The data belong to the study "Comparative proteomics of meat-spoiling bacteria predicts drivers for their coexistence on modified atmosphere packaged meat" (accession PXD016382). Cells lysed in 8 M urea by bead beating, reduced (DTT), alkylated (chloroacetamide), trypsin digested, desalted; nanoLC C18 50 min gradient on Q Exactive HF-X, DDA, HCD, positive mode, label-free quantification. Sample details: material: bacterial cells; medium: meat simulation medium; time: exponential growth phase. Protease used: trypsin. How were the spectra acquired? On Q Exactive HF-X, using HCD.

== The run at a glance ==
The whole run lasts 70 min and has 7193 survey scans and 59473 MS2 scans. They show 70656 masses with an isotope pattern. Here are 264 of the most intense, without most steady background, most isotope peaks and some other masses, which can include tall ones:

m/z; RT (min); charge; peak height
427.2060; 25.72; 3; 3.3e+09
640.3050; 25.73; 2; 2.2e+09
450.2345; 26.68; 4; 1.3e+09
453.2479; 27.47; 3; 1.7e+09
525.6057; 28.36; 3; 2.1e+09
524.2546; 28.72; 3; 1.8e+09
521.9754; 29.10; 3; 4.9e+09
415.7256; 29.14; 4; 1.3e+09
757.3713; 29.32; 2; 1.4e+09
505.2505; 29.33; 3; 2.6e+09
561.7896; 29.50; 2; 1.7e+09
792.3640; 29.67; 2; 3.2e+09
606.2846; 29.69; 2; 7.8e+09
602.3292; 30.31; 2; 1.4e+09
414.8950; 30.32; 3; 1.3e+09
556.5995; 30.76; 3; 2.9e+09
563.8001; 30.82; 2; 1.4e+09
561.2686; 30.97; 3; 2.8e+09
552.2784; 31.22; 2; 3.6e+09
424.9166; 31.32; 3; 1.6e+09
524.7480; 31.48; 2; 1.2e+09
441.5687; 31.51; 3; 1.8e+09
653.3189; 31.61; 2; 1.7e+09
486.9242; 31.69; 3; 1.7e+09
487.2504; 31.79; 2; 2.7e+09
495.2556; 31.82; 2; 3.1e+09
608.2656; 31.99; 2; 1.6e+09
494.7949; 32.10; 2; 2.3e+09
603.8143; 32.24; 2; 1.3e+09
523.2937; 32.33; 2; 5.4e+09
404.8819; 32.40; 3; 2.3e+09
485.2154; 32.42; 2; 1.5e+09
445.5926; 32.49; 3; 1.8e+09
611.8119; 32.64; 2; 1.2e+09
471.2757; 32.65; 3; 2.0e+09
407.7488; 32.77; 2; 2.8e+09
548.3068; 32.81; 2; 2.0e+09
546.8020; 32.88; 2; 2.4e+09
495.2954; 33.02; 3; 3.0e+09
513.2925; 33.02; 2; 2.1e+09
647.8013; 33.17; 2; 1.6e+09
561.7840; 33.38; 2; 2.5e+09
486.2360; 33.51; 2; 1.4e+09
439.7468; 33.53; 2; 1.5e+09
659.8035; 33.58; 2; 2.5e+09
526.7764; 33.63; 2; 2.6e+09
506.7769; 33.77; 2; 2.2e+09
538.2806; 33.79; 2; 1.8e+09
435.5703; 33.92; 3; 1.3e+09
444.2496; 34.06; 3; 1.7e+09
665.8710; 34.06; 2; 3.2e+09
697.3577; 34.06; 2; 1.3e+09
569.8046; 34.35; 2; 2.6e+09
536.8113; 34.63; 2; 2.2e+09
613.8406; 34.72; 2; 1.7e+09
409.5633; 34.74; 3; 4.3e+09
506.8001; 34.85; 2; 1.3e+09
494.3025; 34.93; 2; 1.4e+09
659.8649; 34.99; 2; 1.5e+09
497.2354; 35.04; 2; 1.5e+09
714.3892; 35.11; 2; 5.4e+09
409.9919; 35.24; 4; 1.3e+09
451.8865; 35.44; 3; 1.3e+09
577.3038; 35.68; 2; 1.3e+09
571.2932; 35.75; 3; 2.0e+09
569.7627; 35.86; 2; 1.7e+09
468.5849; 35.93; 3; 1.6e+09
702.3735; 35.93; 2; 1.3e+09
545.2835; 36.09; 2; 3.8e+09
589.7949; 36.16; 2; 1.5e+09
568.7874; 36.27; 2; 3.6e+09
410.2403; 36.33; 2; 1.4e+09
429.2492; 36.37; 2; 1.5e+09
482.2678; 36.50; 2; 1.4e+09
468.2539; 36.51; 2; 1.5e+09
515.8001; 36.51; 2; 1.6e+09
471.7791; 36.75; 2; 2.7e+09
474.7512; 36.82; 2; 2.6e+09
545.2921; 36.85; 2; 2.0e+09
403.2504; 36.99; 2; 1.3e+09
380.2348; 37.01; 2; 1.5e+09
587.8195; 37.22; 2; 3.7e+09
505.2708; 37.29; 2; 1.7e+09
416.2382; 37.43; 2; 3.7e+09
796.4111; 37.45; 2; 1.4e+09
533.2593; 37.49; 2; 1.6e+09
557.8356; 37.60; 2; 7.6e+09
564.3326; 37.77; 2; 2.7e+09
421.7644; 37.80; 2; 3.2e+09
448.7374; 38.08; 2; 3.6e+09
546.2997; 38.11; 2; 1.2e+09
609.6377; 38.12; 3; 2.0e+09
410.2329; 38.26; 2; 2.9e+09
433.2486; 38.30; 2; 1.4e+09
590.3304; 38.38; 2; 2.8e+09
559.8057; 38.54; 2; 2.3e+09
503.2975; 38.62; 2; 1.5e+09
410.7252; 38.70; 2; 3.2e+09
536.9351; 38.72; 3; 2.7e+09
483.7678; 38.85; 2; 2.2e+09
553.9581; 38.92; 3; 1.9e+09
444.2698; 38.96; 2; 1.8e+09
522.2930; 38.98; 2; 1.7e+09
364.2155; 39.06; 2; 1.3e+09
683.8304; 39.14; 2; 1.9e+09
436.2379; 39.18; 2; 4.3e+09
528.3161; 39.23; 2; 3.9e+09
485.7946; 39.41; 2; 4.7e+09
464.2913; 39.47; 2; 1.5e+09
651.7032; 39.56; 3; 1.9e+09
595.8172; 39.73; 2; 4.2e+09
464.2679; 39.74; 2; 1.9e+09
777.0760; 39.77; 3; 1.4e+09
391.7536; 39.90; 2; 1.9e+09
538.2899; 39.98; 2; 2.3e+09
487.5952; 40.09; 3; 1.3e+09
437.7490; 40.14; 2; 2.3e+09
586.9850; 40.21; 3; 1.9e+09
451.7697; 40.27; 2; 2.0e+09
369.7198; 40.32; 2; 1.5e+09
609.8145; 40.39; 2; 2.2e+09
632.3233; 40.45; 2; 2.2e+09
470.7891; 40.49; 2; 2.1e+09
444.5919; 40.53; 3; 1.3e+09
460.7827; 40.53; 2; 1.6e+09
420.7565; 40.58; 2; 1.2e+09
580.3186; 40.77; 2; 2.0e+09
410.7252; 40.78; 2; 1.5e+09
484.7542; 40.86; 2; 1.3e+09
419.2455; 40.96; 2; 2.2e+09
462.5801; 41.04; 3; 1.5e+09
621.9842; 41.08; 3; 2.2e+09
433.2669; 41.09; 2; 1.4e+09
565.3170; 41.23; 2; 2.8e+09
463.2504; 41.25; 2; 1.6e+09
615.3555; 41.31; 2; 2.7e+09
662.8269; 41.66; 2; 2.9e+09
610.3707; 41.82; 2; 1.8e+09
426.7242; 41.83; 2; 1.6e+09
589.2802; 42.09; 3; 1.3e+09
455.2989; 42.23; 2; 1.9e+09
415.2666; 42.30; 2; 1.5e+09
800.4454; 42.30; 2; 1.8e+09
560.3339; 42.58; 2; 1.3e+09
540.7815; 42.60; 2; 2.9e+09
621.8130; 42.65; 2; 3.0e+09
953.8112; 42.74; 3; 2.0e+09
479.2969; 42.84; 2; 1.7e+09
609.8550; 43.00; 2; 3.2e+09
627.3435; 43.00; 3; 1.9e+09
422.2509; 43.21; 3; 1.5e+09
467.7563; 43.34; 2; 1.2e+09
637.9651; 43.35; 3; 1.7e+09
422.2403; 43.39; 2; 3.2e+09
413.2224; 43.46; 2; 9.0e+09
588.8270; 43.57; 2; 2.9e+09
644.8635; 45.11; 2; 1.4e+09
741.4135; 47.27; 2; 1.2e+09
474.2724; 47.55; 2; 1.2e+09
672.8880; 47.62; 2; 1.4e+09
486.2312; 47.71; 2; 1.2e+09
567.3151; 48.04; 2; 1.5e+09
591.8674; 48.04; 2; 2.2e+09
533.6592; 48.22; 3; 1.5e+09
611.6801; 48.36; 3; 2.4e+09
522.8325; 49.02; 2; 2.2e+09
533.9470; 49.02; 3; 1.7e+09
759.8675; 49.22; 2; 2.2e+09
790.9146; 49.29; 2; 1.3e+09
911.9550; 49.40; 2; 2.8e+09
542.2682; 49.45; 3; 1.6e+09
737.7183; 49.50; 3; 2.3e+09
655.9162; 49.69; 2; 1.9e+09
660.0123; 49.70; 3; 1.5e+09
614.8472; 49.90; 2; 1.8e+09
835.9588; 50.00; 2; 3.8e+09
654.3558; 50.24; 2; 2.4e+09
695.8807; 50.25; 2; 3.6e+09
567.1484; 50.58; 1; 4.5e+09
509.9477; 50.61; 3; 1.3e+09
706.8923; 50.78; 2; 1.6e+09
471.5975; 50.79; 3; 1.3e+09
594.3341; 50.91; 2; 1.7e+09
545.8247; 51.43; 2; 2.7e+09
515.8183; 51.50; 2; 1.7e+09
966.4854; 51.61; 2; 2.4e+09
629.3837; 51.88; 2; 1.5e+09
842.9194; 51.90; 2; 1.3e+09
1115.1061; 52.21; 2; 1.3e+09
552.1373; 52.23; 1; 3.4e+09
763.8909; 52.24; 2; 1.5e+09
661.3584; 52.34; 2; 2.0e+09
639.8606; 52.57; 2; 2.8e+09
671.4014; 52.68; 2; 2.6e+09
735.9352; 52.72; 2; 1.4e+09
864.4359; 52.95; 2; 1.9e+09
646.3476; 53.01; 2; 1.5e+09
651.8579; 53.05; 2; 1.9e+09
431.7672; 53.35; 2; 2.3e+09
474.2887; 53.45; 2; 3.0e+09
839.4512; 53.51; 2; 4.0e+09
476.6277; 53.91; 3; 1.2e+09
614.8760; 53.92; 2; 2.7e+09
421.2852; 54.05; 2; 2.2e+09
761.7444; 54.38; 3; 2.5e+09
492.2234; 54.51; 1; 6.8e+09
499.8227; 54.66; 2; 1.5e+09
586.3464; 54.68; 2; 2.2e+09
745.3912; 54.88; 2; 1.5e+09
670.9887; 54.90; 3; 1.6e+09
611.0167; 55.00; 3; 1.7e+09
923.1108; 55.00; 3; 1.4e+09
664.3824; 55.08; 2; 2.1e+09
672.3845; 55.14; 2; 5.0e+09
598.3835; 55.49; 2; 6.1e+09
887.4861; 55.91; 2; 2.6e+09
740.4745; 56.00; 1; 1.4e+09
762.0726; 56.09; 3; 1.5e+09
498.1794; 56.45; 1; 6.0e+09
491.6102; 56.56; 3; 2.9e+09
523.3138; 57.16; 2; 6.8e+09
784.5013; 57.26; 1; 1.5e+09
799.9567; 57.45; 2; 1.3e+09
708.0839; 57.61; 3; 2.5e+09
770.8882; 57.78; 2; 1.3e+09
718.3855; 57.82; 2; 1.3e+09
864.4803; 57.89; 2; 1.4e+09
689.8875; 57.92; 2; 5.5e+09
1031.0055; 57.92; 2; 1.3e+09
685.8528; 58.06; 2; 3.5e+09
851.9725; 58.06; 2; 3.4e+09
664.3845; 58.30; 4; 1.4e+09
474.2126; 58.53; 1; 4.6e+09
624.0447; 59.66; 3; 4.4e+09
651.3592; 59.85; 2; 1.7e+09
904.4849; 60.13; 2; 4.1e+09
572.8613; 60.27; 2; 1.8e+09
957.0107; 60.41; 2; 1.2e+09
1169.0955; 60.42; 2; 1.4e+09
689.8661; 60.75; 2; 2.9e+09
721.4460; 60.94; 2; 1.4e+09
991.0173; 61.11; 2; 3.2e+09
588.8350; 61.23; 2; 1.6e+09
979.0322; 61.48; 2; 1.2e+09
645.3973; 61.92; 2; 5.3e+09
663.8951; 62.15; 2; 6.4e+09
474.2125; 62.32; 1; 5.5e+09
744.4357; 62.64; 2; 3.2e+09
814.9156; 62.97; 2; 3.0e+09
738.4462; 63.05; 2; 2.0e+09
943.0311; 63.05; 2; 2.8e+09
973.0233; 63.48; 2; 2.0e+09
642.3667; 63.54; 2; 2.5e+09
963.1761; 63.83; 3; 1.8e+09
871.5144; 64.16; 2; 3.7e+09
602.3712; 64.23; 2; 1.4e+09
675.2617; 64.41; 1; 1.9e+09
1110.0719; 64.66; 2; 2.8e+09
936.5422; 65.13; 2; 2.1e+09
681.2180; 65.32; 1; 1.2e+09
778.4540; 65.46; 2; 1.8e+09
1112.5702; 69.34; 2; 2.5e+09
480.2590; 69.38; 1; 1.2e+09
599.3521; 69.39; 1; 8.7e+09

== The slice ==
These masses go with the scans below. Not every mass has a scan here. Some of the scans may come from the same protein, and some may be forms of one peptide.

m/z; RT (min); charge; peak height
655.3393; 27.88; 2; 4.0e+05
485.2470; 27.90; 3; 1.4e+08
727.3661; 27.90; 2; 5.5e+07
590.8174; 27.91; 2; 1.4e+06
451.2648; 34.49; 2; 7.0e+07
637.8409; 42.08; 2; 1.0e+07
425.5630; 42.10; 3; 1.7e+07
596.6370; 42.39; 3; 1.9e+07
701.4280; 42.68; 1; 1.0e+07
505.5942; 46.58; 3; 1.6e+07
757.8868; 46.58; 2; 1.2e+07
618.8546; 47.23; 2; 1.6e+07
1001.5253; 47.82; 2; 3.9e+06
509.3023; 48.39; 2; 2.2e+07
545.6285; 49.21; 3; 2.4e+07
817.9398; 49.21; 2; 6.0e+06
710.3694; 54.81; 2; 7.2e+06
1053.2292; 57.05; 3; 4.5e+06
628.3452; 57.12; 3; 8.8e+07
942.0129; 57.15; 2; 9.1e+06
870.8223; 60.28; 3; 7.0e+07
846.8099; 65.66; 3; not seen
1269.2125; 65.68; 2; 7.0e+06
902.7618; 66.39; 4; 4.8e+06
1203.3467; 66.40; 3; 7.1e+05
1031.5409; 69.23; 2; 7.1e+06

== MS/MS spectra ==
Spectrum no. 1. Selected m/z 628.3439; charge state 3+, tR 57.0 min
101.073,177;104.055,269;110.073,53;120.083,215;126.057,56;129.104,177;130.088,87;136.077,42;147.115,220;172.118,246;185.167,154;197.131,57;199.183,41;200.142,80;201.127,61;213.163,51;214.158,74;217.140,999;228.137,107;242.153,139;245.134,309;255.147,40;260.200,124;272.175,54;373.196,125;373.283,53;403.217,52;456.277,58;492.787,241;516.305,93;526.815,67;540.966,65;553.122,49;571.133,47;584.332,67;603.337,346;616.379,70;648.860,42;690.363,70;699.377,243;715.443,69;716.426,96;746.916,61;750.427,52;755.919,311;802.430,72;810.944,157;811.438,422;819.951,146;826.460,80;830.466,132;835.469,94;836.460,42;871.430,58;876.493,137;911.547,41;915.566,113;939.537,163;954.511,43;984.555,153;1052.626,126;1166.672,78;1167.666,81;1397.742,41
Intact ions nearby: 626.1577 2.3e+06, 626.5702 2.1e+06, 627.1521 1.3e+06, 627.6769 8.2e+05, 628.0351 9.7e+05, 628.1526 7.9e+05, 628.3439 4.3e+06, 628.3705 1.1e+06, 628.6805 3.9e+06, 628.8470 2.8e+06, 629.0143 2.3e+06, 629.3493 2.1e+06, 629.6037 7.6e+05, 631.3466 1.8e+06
Peak annotations:
y1 +K	147.115
y2 +L	260.200
y3 +L	373.283
y5 +NE	616.379
y6 +V	715.443
y8 +SL	915.566
y9 +H	1052.626
y9²⁺	526.815
y10 +D	1167.666
y10²⁺	584.332
y11²⁺ +E	648.860
y12 +T	1397.742
y12²⁺	699.377
y13²⁺ +L	755.919
y14²⁺ +Q	819.951
y15²⁺ +L	876.493
b2 +ML	245.134
b3 +Q	373.196
y1-H2O	129.104
y1-NH3	130.088
y12-H2O²⁺	690.363
y13-H2O²⁺	746.916
y14-H2O²⁺	810.944
y14-NH3²⁺	811.438
a2	217.140
internal-LV-CO	185.167
internal-SL	201.127
internal-LV	213.163
internal-LQ-CO	214.158
internal-LQ	242.153
immonium Q	101.073
immonium M	104.055
immonium H	110.073
Possible identities:
1. MLQLTEDHSLVNELLK, probability 0.99
Source protein: protein-serine/threonine phosphatase (CKN69_10850, A0A2R8A1A0)

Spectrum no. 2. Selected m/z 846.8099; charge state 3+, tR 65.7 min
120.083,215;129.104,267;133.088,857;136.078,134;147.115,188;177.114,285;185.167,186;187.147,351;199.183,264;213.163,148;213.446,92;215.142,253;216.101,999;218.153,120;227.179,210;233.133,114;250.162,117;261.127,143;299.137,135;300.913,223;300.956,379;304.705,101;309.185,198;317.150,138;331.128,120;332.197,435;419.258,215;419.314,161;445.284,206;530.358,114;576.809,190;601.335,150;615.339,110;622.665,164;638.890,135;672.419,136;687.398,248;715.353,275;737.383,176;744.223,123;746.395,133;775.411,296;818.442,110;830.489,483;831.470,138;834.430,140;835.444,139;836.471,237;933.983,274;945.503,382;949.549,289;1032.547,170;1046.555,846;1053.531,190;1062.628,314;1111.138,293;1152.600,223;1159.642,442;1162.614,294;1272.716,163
Peak annotations:
y1 +K	147.115
y2 +A	218.153
y3 +N	332.197
y4 +L	445.284
y6 +NL	672.419
y8 +GT	830.489
y9 +D	945.503
y10 +T	1046.555
y11 +I	1159.642
y12 +L	1272.716
y20²⁺	1062.628
y21²⁺ +P	1111.138
b2 +NT	216.101
b3 +T	317.150
b10	1053.531
b11 +V	1152.600
y1-H2O	129.104
b3-H2O	299.137
internal-TND	331.128
Possible identities:
1. NTTPPVLTNDVILITDGTNLLNAK selected as M+1, probability 0.99
Source protein: Uncharacterized protein (CKN69_09805, A0A2R8A021)

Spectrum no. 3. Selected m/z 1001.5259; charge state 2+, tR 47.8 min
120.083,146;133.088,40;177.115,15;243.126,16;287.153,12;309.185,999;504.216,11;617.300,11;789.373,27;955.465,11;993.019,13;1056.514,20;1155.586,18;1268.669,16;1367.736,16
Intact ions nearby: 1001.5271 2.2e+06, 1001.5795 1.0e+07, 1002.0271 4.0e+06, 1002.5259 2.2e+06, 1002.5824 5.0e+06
Peak annotations:
y8	955.465
y9 +T	1056.514
y10 +V	1155.586
y11 +I	1268.669
y12 +V	1367.736
b4-H2O	504.216
b5-H2O	617.300
parent-NH3²⁺	993.019
Possible identities:
1. EQYTIVIVTHNMQQAAR, probability 0.90
Source protein: Phosphate ABC transporter ATP-binding protein (pstB, A0A5F0N6M6)

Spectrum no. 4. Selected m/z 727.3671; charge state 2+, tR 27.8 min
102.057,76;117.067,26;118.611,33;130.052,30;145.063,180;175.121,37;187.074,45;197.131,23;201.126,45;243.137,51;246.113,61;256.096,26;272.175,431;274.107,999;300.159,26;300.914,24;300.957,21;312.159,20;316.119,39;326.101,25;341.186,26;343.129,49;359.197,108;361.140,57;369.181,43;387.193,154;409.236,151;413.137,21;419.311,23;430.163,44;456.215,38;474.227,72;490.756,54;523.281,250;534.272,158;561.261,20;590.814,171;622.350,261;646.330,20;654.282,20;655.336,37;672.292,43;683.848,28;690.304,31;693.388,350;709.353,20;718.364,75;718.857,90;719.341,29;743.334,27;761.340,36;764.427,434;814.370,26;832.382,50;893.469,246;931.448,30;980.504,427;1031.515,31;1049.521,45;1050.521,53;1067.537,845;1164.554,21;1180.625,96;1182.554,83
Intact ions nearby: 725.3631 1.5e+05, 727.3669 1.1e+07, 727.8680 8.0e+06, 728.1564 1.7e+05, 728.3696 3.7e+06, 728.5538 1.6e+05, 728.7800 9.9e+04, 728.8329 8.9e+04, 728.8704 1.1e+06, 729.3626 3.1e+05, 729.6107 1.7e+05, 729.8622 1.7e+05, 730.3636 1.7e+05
Peak annotations:
y1 +R	175.121
y2 +P	272.175
y3 +H	409.236
y4 +N	523.281
y5 +V	622.350
y6 +A	693.388
y7 +A	764.427
y8 +E	893.469
y9 +S	980.504
y9²⁺	490.756
y10 +S	1067.537
y10²⁺	534.272
y11 +I	1180.625
y11²⁺	590.814
y12²⁺ +E	655.336
y13²⁺ +G	683.848
b2 +SG	145.063
b3 +E	274.107
b4 +I	387.193
b5 +S	474.227
b6 +S	561.261
b7 +E	690.304
b8 +A	761.340
b9 +A	832.382
b10 +V	931.448
b12 +NH	1182.554
y10-H2O	1049.521
y12-H2O²⁺	646.330
b3-H2O	256.096
b4-H2O	369.181
b5-H2O	456.215
b7-H2O	672.292
b8-H2O	743.334
b9-H2O	814.370
b12-H2O	1164.554
a2	117.067
a3	246.113
a4	359.197
parent-H2O²⁺	718.364
parent-NH3²⁺	718.857
internal-GE	187.074
internal-IS	201.126
internal-EI	243.137
internal-GEI	300.159
immonium E	102.057
y10-H2O 13C	1050.521
Possible identities:
1. SGEISSEAAVNHPR, probability 0.99
Source protein: protein-serine/threonine phosphatase (CKN69_10850, A0A2R8A1A0)

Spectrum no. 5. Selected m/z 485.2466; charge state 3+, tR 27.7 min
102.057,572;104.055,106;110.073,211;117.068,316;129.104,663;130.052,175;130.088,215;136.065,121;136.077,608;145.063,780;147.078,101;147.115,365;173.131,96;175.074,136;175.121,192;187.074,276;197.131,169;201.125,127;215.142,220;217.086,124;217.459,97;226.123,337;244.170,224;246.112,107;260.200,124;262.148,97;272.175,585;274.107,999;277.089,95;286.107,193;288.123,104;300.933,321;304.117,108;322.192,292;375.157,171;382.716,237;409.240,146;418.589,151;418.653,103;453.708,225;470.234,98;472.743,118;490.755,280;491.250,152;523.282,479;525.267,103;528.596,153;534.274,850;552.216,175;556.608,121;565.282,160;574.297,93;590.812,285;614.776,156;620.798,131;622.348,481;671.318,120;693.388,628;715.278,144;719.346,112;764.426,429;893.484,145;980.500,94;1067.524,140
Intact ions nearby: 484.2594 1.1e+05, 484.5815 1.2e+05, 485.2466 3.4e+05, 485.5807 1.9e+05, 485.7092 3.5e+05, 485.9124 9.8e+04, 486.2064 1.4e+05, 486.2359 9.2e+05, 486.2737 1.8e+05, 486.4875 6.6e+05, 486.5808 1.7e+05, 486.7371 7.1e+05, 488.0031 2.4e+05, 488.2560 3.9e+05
Same neutral mass as scan 4, in a different charge state and at about the same time. Shared peaks include scan 4's y4, y5, y6, y7, y9, y9²⁺, y10²⁺ and y11²⁺.
Peak annotations:
y1 +R	175.121
y2 +P	272.175
y3 +H	409.240
y4 +N	523.282
y5 +V	622.348
y6 +A	693.388
y7 +A	764.426
y7²⁺	382.716
y9 +SE	980.500
y9²⁺	490.755
y10²⁺ +S	534.274
y11²⁺ +I	590.812
b2 +SG	145.063
b3 +E	274.107
y10-H2O²⁺	525.267
a2	117.068
a3	246.112
internal-SS-CO	147.078
internal-IS-CO	173.131
internal-SS	175.074
internal-GE	187.074
internal-IS	201.125
internal-SE	217.086
internal-SSE-H2O	286.107
internal-SEA	288.123
internal-SSE	304.117
internal-SSEA	375.157
immonium E	102.057
immonium H	110.073
Possible identities:
1. SGEISSEAAVNHPR, probability 0.99
Source protein: protein-serine/threonine phosphatase (CKN69_10850, A0A2R8A1A0)

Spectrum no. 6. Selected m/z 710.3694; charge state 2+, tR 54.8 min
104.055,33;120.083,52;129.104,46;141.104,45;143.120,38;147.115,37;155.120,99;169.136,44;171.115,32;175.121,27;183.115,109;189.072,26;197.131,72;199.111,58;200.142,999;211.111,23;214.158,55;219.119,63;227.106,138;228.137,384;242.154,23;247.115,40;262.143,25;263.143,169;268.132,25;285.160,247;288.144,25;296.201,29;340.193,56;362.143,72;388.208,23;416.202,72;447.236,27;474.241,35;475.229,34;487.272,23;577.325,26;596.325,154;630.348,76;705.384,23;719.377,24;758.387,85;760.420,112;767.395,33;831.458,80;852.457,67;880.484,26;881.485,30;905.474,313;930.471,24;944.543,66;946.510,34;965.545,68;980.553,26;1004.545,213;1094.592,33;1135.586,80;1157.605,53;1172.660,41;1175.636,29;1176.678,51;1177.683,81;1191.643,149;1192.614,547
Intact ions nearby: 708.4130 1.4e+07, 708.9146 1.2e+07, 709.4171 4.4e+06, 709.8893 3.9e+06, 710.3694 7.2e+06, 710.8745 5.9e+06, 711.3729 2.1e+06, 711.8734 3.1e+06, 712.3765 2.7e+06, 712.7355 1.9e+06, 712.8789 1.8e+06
Peak annotations:
y2 +PF	263.143
y4 +PN	474.241
y5 +R	630.348
y7 +FQ	905.474
y8 +V	1004.545
y9 +M	1135.586
y10 +G	1192.614
b2 +NI	228.137
b3 +G	285.160
b4 +M	416.202
b8	946.510
b10 +PN	1157.605
b2-NH3	211.111
b3-NH3	268.132
a2	200.142
a4	388.208
internal-IG-CO	143.120
internal-IG	171.115
internal-GM	189.072
internal-GMV	288.144
immonium M	104.055
immonium F	120.083
Possible identities:
1. NIGMVFQRPNPF, probability 0.99
Source protein: Phosphate ABC transporter ATP-binding protein (pstB, A0A5F0N6M6)

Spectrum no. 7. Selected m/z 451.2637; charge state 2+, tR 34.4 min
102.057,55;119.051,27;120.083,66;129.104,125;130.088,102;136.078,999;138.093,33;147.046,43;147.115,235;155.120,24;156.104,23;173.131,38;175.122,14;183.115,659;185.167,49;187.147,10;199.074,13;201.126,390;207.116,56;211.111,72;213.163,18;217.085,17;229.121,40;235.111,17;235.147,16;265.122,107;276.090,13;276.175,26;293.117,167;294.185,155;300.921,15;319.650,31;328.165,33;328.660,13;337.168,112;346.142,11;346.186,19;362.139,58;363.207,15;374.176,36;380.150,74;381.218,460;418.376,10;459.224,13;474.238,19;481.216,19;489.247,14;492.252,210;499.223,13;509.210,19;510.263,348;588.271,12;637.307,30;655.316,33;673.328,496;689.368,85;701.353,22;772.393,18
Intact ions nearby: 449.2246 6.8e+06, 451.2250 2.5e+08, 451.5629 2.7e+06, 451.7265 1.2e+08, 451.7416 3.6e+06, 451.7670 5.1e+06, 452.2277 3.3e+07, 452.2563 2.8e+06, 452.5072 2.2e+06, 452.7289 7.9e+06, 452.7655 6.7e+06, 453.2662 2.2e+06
Peak annotations: none
Possible identities: unassigned

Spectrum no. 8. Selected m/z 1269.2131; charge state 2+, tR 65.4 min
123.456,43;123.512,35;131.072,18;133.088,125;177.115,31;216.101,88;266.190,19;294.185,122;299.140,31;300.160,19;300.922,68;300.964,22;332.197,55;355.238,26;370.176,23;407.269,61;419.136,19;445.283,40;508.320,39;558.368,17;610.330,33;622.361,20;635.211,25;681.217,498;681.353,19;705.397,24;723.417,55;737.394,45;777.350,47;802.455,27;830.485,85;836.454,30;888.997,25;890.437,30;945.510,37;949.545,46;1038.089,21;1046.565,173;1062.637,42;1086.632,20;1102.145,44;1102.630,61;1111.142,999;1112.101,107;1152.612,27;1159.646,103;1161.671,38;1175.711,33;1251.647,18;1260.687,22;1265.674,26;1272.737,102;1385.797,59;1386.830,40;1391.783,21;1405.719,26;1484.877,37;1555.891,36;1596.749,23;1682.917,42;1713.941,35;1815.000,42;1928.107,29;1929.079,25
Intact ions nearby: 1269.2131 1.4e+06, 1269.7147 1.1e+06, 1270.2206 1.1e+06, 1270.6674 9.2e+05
Peak annotations:
y3 +NAK	332.197
y4 +L	445.283
y5 +L	558.368
y8 +GTN	830.485
y9 +D	945.510
y10 +T	1046.565
y11 +I	1159.646
y12 +L	1272.737
y13 +I	1385.797
y14 +V	1484.877
y16 +ND	1713.941
y17 +T	1815.000
y18 +L	1928.107
y21²⁺ +PPV	1111.142
y22²⁺ +T	1161.671
b2 +NT	216.101
b6	610.330
b7 +L	723.417
b11	1152.612
b12 +I	1265.674
y21-H2O²⁺	1102.145
y21-NH3²⁺	1102.630
b3-H2O	299.140
b7-H2O	705.397
parent-NH3²⁺	1260.687
internal-PPV	294.185
internal-TTP	300.160
internal-PPVL	407.269
internal-PPVLT	508.320
internal-PPVLTN	622.361
Possible identities:
1. NTTPPVLTNDVILITDGTNLLNAK, probability 0.99
Source protein: Uncharacterized protein (CKN69_09805, A0A2R8A021)

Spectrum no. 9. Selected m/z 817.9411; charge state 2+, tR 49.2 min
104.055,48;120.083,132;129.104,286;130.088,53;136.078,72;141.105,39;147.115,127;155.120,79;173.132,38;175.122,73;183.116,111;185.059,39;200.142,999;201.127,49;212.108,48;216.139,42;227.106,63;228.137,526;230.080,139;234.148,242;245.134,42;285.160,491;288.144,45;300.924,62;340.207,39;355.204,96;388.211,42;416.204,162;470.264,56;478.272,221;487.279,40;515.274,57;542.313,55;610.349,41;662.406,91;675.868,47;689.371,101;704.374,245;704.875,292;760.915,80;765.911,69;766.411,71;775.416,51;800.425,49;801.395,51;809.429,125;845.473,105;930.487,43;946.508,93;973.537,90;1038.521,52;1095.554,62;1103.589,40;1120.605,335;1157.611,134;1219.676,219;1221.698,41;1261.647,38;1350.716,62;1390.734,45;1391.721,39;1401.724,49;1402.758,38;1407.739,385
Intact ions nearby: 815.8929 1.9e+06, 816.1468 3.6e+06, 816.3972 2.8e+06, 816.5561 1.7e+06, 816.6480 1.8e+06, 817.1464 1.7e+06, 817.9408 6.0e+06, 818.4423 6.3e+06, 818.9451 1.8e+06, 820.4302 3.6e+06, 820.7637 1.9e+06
Against scan 6, the neutral mass is about 215.14 Da heavier. The peaks in common include scan 6's b2, b3, b4, b8 and b10. Moved by the same mass: scan 6's y4 to 689.371 (y6 here), y5 to 845.473 (y7 here), y7 to 1120.605 (y9 here), y8 to 1219.676 (y10 here), y9 to 1350.716 (y11 here).
Peak annotations:
y1 +K	147.115
y2 +S	234.148
y4 +PF	478.272
y6 +PN	689.371
y7 +R	845.473
y8 +Q	973.537
y9 +F	1120.605
y10 +V	1219.676
y11 +M	1350.716
y11²⁺	675.868
y12 +G	1407.739
y12²⁺	704.374
y13²⁺ +I	760.915
b2 +NI	228.137
b3 +G	285.160
b4 +M	416.204
b5 +V	515.274
b8 +FQR	946.508
b10 +PN	1157.611
b12 +PF	1401.724
y1-H2O	129.104
y1-NH3	130.088
y2-H2O	216.139
y9-NH3	1103.589
a2	200.142
a5	487.279
parent-NH3²⁺	809.429
internal-PN	212.108
internal-PF	245.134
internal-GMV	288.144
immonium M	104.055
immonium F	120.083
y12²⁺ 13C	704.875
Possible identities:
1. NIGMVFQRPNPFSK, probability 0.99
Source protein: Phosphate ABC transporter ATP-binding protein (pstB, A0A5F0N6M6)

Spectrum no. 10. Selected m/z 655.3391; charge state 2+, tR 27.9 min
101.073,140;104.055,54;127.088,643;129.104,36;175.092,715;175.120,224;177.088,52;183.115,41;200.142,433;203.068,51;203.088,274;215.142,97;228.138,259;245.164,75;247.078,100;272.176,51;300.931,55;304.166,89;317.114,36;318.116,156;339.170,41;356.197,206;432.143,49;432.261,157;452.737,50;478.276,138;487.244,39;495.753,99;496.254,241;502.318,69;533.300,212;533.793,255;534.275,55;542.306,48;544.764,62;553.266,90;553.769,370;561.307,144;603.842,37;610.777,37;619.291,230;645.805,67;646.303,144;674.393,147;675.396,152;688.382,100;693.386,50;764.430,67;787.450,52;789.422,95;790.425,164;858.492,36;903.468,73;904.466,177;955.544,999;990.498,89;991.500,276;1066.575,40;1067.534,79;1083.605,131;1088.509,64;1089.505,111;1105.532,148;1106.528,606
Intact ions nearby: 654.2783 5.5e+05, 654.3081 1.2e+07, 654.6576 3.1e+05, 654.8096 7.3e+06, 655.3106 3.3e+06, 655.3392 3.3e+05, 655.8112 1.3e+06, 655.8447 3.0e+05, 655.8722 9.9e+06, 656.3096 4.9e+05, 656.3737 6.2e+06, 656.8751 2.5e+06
Peak annotations:
y1 +R	175.120
y2 +P	272.176
y6	693.386
y7 +A	764.430
y10 +SSE	1067.534
y10²⁺	534.275
a2	215.142
Possible identities:
1. EISSEAAVNHPR, probability 0.35
Source protein: protein-serine/threonine phosphatase (CKN69_10850, A0A2R8A1A0), if the peptide is right

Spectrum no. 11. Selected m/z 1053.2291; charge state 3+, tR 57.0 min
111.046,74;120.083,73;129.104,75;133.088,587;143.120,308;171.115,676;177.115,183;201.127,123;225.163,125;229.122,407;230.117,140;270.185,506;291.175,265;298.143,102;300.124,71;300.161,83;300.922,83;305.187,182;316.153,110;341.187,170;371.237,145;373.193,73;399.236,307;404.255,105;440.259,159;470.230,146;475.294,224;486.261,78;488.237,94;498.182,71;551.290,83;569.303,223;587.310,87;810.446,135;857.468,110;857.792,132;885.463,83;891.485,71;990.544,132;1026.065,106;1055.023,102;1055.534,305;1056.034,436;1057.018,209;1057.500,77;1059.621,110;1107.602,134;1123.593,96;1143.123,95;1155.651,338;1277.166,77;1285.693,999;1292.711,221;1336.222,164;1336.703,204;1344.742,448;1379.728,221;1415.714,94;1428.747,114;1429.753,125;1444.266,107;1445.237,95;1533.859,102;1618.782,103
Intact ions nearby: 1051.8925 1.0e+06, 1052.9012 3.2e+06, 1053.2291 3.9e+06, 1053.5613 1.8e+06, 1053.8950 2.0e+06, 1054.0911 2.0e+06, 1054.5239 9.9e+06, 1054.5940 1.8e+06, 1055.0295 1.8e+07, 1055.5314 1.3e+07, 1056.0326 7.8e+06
Peak annotations:
y3 +ASK	305.187
y4 +V	404.255
y5 +A	475.294
y11	1155.651
y12 +H	1292.711
y14 +LQ	1533.859
y18²⁺	990.544
y19²⁺ +A	1026.065
y20²⁺ +Y	1107.602
y21²⁺ +A	1143.123
y24²⁺ +PST	1285.693
y26²⁺ +ST	1379.728
b2 +AV	171.115
b3 +V	270.185
b5 +ES	486.261
b6 +T	587.310
y1-H2O	129.104
y24-NH3²⁺	1277.166
b6-H2O	569.303
a2	143.120
internal-VES-H2O	298.143
internal-VES	316.153
immonium F	120.083
Possible identities:
1. AVVESTPSTAYAAEFVLQHPEQNLVAVASK selected as M+1, probability 0.90
Source protein: Prephenate dehydratase (CKN69_04985, A0A7Z8D0D9)

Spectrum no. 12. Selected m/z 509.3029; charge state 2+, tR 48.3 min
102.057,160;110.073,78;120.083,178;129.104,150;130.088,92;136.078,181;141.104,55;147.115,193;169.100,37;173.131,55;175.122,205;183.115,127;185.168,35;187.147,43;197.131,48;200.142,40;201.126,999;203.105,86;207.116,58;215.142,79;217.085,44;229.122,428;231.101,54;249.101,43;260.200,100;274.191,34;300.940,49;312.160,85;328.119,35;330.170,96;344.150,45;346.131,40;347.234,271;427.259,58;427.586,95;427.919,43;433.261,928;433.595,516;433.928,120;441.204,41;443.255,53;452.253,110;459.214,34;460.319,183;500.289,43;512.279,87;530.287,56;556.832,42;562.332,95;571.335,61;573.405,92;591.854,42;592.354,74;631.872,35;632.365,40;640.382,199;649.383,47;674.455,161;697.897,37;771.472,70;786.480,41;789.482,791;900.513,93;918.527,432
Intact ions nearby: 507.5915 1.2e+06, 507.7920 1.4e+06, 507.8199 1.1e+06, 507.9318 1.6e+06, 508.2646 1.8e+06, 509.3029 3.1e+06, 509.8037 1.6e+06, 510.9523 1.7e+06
Peak annotations:
y1 +K	147.115
y2 +L	260.200
y3 +S	347.234
y4 +L	460.319
y5 +L	573.405
y6 +T	674.455
y7 +D	789.482
y8 +E	918.527
b2 +VE	229.122
b3 +D	344.150
y1-H2O	129.104
y1-NH3	130.088
y7-H2O	771.472
y8-H2O	900.513
a2	201.126
internal-TL-CO	187.147
internal-TL-H2O	197.131
internal-TL	215.142
internal-DT	217.085
internal-DTL-H2O	312.160
internal-EDT-H2O	328.119
internal-DTL	330.170
internal-EDT	346.131
internal-DTLL	443.255
internal-EDTL	459.214
immonium E	102.057
Possible identities:
1. VEDTLLSLK, probability 0.99
Source protein: Phosphate ABC transporter ATP-binding protein (pstB, A0A5F0N6M6)

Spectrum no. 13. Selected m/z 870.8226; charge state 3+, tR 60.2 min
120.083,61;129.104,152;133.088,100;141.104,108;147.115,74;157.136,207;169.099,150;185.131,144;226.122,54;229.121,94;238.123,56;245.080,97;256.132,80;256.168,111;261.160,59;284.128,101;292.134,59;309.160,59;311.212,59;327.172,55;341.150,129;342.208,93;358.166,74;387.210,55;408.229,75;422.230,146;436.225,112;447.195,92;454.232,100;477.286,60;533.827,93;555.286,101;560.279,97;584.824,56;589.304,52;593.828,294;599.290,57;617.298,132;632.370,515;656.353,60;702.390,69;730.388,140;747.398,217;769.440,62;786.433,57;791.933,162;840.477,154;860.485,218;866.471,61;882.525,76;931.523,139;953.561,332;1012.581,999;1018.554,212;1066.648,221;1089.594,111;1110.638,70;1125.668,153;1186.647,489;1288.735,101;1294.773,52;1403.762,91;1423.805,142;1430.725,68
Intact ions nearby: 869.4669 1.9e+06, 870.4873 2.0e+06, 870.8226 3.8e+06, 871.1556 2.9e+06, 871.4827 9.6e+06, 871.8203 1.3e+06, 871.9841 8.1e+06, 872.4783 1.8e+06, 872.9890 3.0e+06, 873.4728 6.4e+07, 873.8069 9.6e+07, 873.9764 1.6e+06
Peak annotations:
y1 +K	147.115
y4 +STS	422.230
y6 +PI	632.370
y7 +D	747.398
y8 +L	860.485
y9 +A	931.523
y10 +S	1018.554
y11 +A	1089.594
y12 +P	1186.647
y12²⁺	593.828
y14 +DE	1430.725
b2 +AI	185.131
b3 +A	256.168
b4 +M	387.210
b8	840.477
b9 +L	953.561
b9²⁺	477.286
b10 +L	1066.648
b10²⁺	533.827
b12 +LD	1294.773
b13 +E	1423.805
y1-H2O	129.104
y12-H2O²⁺	584.824
a2	157.136
internal-PA-CO	141.104
internal-PA	169.099
internal-DI	229.121
internal-PAS-H2O	238.123
internal-DE	245.080
internal-PAS	256.132
internal-PASA	327.172
internal-DIL	342.208
internal-LDE	358.166
internal-PASALD	555.286
Possible identities:
1. AIAMKPDILLLDEPASALDPISTSK selected as M+1, probability 0.99
Source protein: Phosphate ABC transporter ATP-binding protein (pstB, A0A5F0N6M6)

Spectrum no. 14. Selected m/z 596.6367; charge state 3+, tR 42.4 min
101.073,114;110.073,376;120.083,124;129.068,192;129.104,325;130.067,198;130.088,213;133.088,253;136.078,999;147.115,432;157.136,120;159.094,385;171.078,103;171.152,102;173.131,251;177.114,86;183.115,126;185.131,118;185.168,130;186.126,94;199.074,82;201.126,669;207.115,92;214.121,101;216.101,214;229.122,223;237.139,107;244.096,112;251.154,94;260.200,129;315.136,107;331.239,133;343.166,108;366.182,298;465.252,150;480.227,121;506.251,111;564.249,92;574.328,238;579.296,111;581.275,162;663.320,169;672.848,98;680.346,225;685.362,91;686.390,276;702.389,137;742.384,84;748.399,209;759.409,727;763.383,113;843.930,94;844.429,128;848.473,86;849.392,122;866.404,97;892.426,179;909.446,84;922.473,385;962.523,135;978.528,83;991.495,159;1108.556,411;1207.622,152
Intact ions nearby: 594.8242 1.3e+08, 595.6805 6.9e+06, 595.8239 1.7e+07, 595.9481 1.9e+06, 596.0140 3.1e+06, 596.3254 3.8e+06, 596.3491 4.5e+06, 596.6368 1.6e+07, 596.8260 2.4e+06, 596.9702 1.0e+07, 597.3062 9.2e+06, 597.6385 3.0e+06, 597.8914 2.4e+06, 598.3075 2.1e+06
Peak annotations:
y1 +K	147.115
y2 +I	260.200
y3 +A	331.239
y5 +NE	574.328
y6 +Q	702.389
y7 +G	759.409
y8 +Y	922.473
y9 +W	1108.556
y10 +V	1207.622
y11²⁺ +H	672.848
y14²⁺ +NDL	843.930
b2 +TN	216.101
b5 +DLH	581.275
b6 +V	680.346
y1-H2O	129.104
y1-NH3	130.088
y6-NH3	685.362
y7-NH3	742.384
b2-NH3	199.074
b5-NH3	564.249
b6-NH3	663.320
b7-NH3	849.392
b8-H2O²⁺	506.251
internal-AI-CO	157.136
internal-AI	185.131
internal-DL-CO	201.126
internal-DL	229.122
internal-HV	237.139
internal-NE	244.096
internal-LH	251.154
internal-NEA	315.136
internal-NDL	343.166
internal-DLH	366.182
internal-DLHV	465.252
internal-NDLH	480.227
immonium Q	101.073
immonium H	110.073
immonium Y	136.078
immonium W	159.094
y14²⁺ 13C	844.429
Possible identities:
1. TNDLHVWYGQNEAIK, probability 0.99
Source protein: Phosphate ABC transporter ATP-binding protein (pstB, A0A5F0N6M6)

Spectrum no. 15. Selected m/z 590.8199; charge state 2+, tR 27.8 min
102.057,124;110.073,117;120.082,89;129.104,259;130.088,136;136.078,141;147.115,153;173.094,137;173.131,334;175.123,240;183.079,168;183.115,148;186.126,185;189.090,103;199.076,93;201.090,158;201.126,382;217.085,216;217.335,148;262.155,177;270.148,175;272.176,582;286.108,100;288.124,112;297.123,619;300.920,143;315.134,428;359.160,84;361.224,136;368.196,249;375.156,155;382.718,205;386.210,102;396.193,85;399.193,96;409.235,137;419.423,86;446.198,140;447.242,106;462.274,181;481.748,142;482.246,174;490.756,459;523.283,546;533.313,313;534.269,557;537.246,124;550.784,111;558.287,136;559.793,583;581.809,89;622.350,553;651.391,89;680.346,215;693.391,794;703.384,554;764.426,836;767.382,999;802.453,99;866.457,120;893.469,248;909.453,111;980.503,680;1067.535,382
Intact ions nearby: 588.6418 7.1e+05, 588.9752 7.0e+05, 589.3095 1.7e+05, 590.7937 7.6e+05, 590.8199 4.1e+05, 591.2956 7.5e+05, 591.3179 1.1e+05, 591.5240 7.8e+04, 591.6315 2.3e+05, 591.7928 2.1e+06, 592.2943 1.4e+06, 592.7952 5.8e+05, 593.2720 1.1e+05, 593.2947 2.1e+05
Against scan 5, the neutral mass is about 273.09 Da lighter. The two peak together, so the shorter may have broken off the longer in the ion source. The peaks in common include that scan's y4, y5, y6, y7, y7²⁺, y9, y9²⁺ and y10²⁺.
Peak annotations:
y1 +R	175.123
y2 +P	272.176
y3 +H	409.235
y4 +N	523.283
y5 +V	622.350
y6 +A	693.391
y7 +A	764.426
y7²⁺	382.718
y8 +E	893.469
y8²⁺	447.242
y9 +S	980.503
y9²⁺	490.756
y10 +S	1067.535
y10²⁺	534.269
b2 +IS	201.126
b9	909.453
y9-H2O²⁺	481.748
y9-NH3²⁺	482.246
b2-H2O	183.115
b3-H2O	270.148
b4-H2O	399.193
a2	173.131
parent-H2O²⁺	581.809
internal-EA-CO	173.094
internal-EA-H2O	183.079
internal-SE-CO	189.090
internal-SE-H2O	199.076
internal-EA	201.090
internal-SE	217.085
internal-SEA	288.124
internal-SEAA	359.160
internal-SSEA	375.156
immonium E	102.057
immonium H	110.073
Possible identities:
1. ISSEAAVNHPR, probability 0.90
Source protein: protein-serine/threonine phosphatase (CKN69_10850, A0A2R8A1A0)

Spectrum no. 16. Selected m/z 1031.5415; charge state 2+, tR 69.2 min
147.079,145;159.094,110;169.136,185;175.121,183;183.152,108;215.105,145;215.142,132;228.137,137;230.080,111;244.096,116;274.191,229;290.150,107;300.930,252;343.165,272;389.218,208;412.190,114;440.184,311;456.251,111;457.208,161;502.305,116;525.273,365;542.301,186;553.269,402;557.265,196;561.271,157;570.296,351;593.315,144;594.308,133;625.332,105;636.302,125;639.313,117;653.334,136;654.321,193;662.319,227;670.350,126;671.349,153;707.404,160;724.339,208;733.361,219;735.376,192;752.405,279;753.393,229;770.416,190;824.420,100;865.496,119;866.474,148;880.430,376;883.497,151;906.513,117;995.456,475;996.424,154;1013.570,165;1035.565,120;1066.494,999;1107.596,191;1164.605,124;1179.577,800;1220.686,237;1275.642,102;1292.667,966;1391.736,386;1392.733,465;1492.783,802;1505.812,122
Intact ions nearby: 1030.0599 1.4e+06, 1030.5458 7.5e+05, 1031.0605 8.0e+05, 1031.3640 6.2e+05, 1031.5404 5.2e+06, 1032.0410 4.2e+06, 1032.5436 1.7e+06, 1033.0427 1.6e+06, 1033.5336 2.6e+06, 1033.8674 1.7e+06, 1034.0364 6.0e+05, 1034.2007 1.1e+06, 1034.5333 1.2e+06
Peak annotations:
y1 +Q	147.079
y4 +REE	561.271
y5 +T	662.319
y6 +A	733.361
y7 +F	880.430
y8 +D	995.456
y9 +A	1066.494
y10 +L	1179.577
y11 +L	1292.667
y12 +V	1391.736
y13 +T	1492.783
b3 +GGI	228.137
b4 +D	343.165
b5 +N	457.208
b6 +I	570.296
b7 +T	671.349
b8 +V	770.416
b9 +L	883.497
y11-NH3	1275.642
b5-NH3	440.184
b6-NH3	553.269
b7-H2O	653.334
b7-NH3	654.321
b8-H2O	752.405
b8-NH3	753.393
b9-H2O	865.496
b9-NH3	866.474
a6	542.301
internal-IT	215.142
internal-DN	230.080
internal-IDNI	456.251
y12 13C	1392.733
Possible identities:
1. GGIDNITVLLADFATREEQ, probability 0.99
Source protein: protein-serine/threonine phosphatase (CKN69_10850, A0A2R8A1A0)

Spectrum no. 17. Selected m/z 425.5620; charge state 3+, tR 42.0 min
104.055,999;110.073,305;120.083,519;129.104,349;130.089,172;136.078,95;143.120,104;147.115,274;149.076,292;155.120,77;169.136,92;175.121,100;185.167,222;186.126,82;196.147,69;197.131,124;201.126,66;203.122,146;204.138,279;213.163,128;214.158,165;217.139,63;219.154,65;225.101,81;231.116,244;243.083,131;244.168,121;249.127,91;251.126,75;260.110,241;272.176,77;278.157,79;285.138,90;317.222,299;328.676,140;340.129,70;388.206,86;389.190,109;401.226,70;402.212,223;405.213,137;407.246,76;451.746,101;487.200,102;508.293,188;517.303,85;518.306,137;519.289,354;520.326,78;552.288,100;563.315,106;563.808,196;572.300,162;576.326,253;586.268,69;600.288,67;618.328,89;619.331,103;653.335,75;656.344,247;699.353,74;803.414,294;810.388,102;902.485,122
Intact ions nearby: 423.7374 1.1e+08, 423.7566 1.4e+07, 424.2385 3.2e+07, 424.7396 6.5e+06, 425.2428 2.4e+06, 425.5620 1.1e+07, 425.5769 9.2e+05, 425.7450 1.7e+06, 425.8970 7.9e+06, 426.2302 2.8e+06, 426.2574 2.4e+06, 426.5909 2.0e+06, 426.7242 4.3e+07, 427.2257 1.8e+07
Peak annotations:
y1 +K	147.115
y2 +G	204.138
y3 +I	317.222
y5 +SD	519.289
y6 +H	656.344
y6²⁺	328.676
y7 +F	803.414
y7²⁺	402.212
y8 +V	902.485
y8²⁺	451.746
y9²⁺ +I	508.293
b2 +MQ	260.110
b5 +IVF	619.331
y1-H2O	129.104
y1-NH3	130.089
y2-H2O	186.126
y10-H2O²⁺	563.315
y10-NH3²⁺	563.808
b2-NH3	243.083
internal-IV-CO	185.167
internal-IV	213.163
internal-HS	225.101
internal-FH	285.138
internal-HSD	340.129
internal-FHSD	487.200
immonium M	104.055
immonium H	110.073
immonium F	120.083
Possible identities:
1. MQIVFHSDIGK, probability 0.99
Source protein: protein-serine/threonine phosphatase (CKN69_10850, A0A2R8A1A0)

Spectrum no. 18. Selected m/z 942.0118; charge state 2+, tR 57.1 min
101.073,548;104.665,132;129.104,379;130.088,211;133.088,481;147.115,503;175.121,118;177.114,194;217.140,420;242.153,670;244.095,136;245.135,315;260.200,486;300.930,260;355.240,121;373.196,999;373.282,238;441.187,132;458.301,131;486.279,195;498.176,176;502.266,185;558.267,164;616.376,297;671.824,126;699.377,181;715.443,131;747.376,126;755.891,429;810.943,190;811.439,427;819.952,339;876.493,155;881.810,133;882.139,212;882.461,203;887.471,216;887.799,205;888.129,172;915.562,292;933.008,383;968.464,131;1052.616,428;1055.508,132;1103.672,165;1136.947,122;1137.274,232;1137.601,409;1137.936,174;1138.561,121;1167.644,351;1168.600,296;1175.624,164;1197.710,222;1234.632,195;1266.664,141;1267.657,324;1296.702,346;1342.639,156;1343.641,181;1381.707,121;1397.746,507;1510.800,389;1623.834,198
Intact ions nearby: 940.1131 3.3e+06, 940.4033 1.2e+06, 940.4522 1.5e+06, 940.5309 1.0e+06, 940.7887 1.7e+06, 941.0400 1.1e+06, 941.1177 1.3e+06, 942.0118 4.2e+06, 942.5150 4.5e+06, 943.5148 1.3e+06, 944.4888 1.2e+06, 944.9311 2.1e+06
The same neutral mass as scan 1, at another charge and at about the same time. Recurring here: scan 1's y6, y8, y9, y10, y12, y12²⁺, y14²⁺ and y15²⁺.
Peak annotations:
y1 +K	147.115
y2 +L	260.200
y3 +L	373.282
y5 +NE	616.376
y6 +V	715.443
y8 +SL	915.562
y9 +H	1052.616
y10 +D	1167.644
y11 +E	1296.702
y12 +T	1397.746
y12²⁺	699.377
y14²⁺ +QL	819.952
y15²⁺ +L	876.493
b2 +ML	245.135
b3 +Q	373.196
b4 +L	486.279
b8	968.464
b9 +S	1055.508
b10 +L	1168.600
b11 +V	1267.657
b12 +N	1381.707
b14 +EL	1623.834
y1-H2O	129.104
y1-NH3	130.088
y14-H2O²⁺	810.943
y14-NH3²⁺	811.439
a2	217.140
parent-H2O²⁺	933.008
internal-LQ	242.153
internal-NE	244.095
internal-LQL	355.240
immonium Q	101.073
Possible identities:
1. MLQLTEDHSLVNELLK, probability 0.99
Source protein: protein-serine/threonine phosphatase (CKN69_10850, A0A2R8A1A0)

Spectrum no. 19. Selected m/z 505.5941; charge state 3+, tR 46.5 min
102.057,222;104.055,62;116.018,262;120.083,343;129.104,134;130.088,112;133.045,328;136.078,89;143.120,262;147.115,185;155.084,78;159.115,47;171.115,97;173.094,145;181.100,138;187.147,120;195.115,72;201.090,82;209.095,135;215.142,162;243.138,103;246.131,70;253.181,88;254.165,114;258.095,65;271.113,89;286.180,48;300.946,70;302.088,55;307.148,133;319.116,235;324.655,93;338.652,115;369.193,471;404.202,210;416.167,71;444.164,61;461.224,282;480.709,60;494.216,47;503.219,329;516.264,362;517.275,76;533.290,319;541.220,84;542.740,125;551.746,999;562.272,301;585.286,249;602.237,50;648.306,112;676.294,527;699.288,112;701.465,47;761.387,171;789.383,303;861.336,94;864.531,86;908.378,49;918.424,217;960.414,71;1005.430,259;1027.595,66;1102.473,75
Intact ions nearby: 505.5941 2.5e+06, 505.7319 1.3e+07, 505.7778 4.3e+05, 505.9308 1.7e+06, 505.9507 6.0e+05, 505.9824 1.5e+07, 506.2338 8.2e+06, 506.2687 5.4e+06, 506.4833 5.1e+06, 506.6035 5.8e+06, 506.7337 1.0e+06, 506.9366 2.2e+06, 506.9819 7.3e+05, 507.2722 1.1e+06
Peak annotations:
y1 +K	147.115
y9	960.414
y9²⁺	480.709
b2 +GI	171.115
y1-H2O	129.104
y1-NH3	130.088
a2	143.120
immonium M	104.055
immonium C(cam)	133.045
Possible identities:
1. GITLAVVC[+57.0215]DGMGGHK, probability 0.90
Source protein: protein-serine/threonine phosphatase (CKN69_10850, A0A2R8A1A0)

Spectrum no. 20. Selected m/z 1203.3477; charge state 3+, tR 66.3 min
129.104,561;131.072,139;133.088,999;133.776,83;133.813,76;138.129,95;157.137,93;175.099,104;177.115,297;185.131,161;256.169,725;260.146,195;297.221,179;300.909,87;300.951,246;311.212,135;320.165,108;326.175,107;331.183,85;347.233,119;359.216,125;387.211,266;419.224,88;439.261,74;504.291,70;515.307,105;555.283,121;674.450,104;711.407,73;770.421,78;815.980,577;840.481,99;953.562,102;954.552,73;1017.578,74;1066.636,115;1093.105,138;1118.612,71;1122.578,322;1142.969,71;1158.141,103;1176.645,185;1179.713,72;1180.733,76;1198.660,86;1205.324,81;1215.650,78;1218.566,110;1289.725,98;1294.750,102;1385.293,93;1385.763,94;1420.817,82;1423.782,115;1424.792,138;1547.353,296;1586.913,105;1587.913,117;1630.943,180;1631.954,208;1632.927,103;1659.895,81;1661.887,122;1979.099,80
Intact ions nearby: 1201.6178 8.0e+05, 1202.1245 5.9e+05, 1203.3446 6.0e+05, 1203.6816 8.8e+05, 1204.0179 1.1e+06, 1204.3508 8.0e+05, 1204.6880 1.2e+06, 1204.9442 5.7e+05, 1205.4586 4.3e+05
Peak annotations:
y3 +SLK	347.233
y6 +TLL	674.450
y9 +VED	1017.578
y13	1420.817
y15 +PI	1630.943
y15²⁺	815.980
y21²⁺	1093.105
y29²⁺	1547.353
b2 +AI	185.131
b3 +A	256.169
b4 +M	387.211
b5 +K	515.307
b8 +PDI	840.481
b9 +L	953.562
b10 +L	1066.636
b11 +L	1179.713
b12 +D	1294.750
b13 +E	1423.782
y1-H2O	129.104
b16-NH3	1661.887
a2	157.137
a4	359.216
internal-PDI	326.175
internal-AMK	331.183
internal-PDIL	439.261
internal-PASALD	555.283
b13 13C	1424.792
y15 13C	1631.954
Possible identities:
1. AIAMKPDILLLDEPASALDPISTSKVEDTLLSLK, probability 0.90
Source protein: Phosphate ABC transporter ATP-binding protein (pstB, A0A5F0N6M6)

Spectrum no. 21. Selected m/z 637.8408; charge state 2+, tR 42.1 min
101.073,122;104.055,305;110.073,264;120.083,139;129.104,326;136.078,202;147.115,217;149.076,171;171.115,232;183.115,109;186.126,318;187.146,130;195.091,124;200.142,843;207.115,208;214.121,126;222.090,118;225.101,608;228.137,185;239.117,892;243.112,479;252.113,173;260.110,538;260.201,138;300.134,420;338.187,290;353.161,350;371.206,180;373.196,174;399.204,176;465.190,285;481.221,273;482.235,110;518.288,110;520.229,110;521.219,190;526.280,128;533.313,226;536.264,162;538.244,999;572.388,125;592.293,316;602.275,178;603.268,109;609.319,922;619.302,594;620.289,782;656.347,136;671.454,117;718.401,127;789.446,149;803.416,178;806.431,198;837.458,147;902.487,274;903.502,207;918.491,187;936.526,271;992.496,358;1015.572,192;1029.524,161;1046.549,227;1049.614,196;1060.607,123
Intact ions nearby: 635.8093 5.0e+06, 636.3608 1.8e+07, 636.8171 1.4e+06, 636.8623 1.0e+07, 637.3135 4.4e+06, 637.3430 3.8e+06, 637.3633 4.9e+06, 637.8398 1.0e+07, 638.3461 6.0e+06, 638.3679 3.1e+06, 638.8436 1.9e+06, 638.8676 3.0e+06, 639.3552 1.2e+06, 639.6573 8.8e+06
The same neutral mass as scan 17, at another charge and at about the same time. Shared peaks include that scan's b2, y1, y6, y7 and y8.
Peak annotations:
y1 +K	147.115
y6	656.347
y7 +F	803.416
y8 +V	902.487
y9 +I	1015.572
b2 +MQ	260.110
b3 +I	373.196
y1-H2O	129.104
y2-H2O	186.126
immonium Q	101.073
immonium M	104.055
immonium H	110.073
immonium F	120.083
Possible identities:
1. MQIVFHSDIGK, probability 0.90
Source protein: protein-serine/threonine phosphatase (CKN69_10850, A0A2R8A1A0)
Likely also present: SHIVAITFTER/2 at m/z 637.36, with b2 225.101, b3 338.187, y7 837.458, y8 936.526, y9 1049.614

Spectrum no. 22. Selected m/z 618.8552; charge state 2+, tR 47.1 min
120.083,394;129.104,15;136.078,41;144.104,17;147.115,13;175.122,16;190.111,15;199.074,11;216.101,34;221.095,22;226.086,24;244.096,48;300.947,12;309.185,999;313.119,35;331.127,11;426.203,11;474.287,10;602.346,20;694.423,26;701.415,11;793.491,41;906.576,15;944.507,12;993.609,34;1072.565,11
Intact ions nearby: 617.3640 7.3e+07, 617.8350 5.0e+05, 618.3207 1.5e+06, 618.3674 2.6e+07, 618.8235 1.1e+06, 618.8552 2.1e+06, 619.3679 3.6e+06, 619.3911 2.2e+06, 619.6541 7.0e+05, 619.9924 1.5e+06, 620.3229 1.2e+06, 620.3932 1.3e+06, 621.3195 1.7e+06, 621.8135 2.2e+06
Peak annotations:
y1 +K	147.115
y6	694.423
y7 +V	793.491
y8 +I	906.576
y9 +S	993.609
b2 +NE	244.096
b3 +S	331.127
y1-H2O	129.104
b2-H2O	226.086
b3-H2O	313.119
b4-H2O	426.203
a2	216.101
immonium Y	136.078
Possible identities:
1. NESIVYTAIVK, probability 0.99
Source protein: Uncharacterized protein (CKN69_09805, A0A2R8A021)
Likely also present: YGADQVQLWR/2 at m/z 618.32, with y1 175.122, b2 221.095, y3 474.287, y4 602.346, y5 701.415, y7 944.507, y9 1072.565

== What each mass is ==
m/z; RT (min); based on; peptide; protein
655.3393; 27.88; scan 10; EISSEAAVNHPR (only a guess); protein-serine/threonine phosphatase (A0A2R8A1A0), if the peptide is right
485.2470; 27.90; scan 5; SGEISSEAAVNHPR; protein-serine/threonine phosphatase (A0A2R8A1A0)
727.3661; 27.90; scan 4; SGEISSEAAVNHPR; protein-serine/threonine phosphatase (A0A2R8A1A0)
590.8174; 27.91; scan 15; ISSEAAVNHPR; protein-serine/threonine phosphatase (A0A2R8A1A0)
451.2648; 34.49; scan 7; unassigned; -
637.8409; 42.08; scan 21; MQIVFHSDIGK; protein-serine/threonine phosphatase (A0A2R8A1A0)
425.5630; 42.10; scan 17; MQIVFHSDIGK; protein-serine/threonine phosphatase (A0A2R8A1A0)
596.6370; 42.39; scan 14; TNDLHVWYGQNEAIK; pstB
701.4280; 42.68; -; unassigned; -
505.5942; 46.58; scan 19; GITLAVVC[+57.0215]DGMGGHK; protein-serine/threonine phosphatase (A0A2R8A1A0)
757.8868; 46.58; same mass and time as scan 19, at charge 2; GITLAVVC[+57.0215]DGMGGHK; protein-serine/threonine phosphatase (A0A2R8A1A0)
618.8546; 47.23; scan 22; NESIVYTAIVK; Uncharacterized protein (A0A2R8A021)
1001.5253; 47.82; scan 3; EQYTIVIVTHNMQQAAR; pstB
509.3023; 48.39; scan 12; VEDTLLSLK; pstB
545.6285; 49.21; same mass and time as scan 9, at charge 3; NIGMVFQRPNPFSK; pstB
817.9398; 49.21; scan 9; NIGMVFQRPNPFSK; pstB
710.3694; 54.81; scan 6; NIGMVFQRPNPF; pstB
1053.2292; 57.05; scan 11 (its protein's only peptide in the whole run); AVVESTPSTAYAAEFVLQHPEQNLVAVASK selected as M+1; Prephenate dehydratase (A0A7Z8D0D9) (rests on one peptide)
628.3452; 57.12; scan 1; MLQLTEDHSLVNELLK; protein-serine/threonine phosphatase (A0A2R8A1A0)
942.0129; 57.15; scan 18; MLQLTEDHSLVNELLK; protein-serine/threonine phosphatase (A0A2R8A1A0)
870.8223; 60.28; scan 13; AIAMKPDILLLDEPASALDPISTSK selected as M+1; pstB
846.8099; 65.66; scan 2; NTTPPVLTNDVILITDGTNLLNAK selected as M+1; Uncharacterized protein (A0A2R8A021)
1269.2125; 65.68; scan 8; NTTPPVLTNDVILITDGTNLLNAK; Uncharacterized protein (A0A2R8A021)
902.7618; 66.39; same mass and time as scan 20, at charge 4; AIAMKPDILLLDEPASALDPISTSKVEDTLLSLK; pstB
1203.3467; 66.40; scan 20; AIAMKPDILLLDEPASALDPISTSKVEDTLLSLK; pstB
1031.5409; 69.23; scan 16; GGIDNITVLLADFATREEQ; protein-serine/threonine phosphatase (A0A2R8A1A0)

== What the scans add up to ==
- Scans 1, 4, 5, 15, 16, 17, 18, 19 and 21: 6 peptides of protein-serine/threonine phosphatase (CKN69_10850, A0A2R8A1A0). These scans cover residues 1-11, 28-42, 130-159 and 229-247 of its 247 residues. Scan 10 may belong here too.
- Scans 2, 8 and 22: 2 peptides of Uncharacterized protein (CKN69_09805, A0A2R8A021). These scans cover residues 39-49 and 71-94 of its 140 residues.
- Scans 3, 6, 9, 12, 13, 14 and 20: 7 peptides of Phosphate ABC transporter ATP-binding protein (pstB, A0A5F0N6M6). These scans cover residues 11-25, 90-103 and 165-215 of its 255 residues.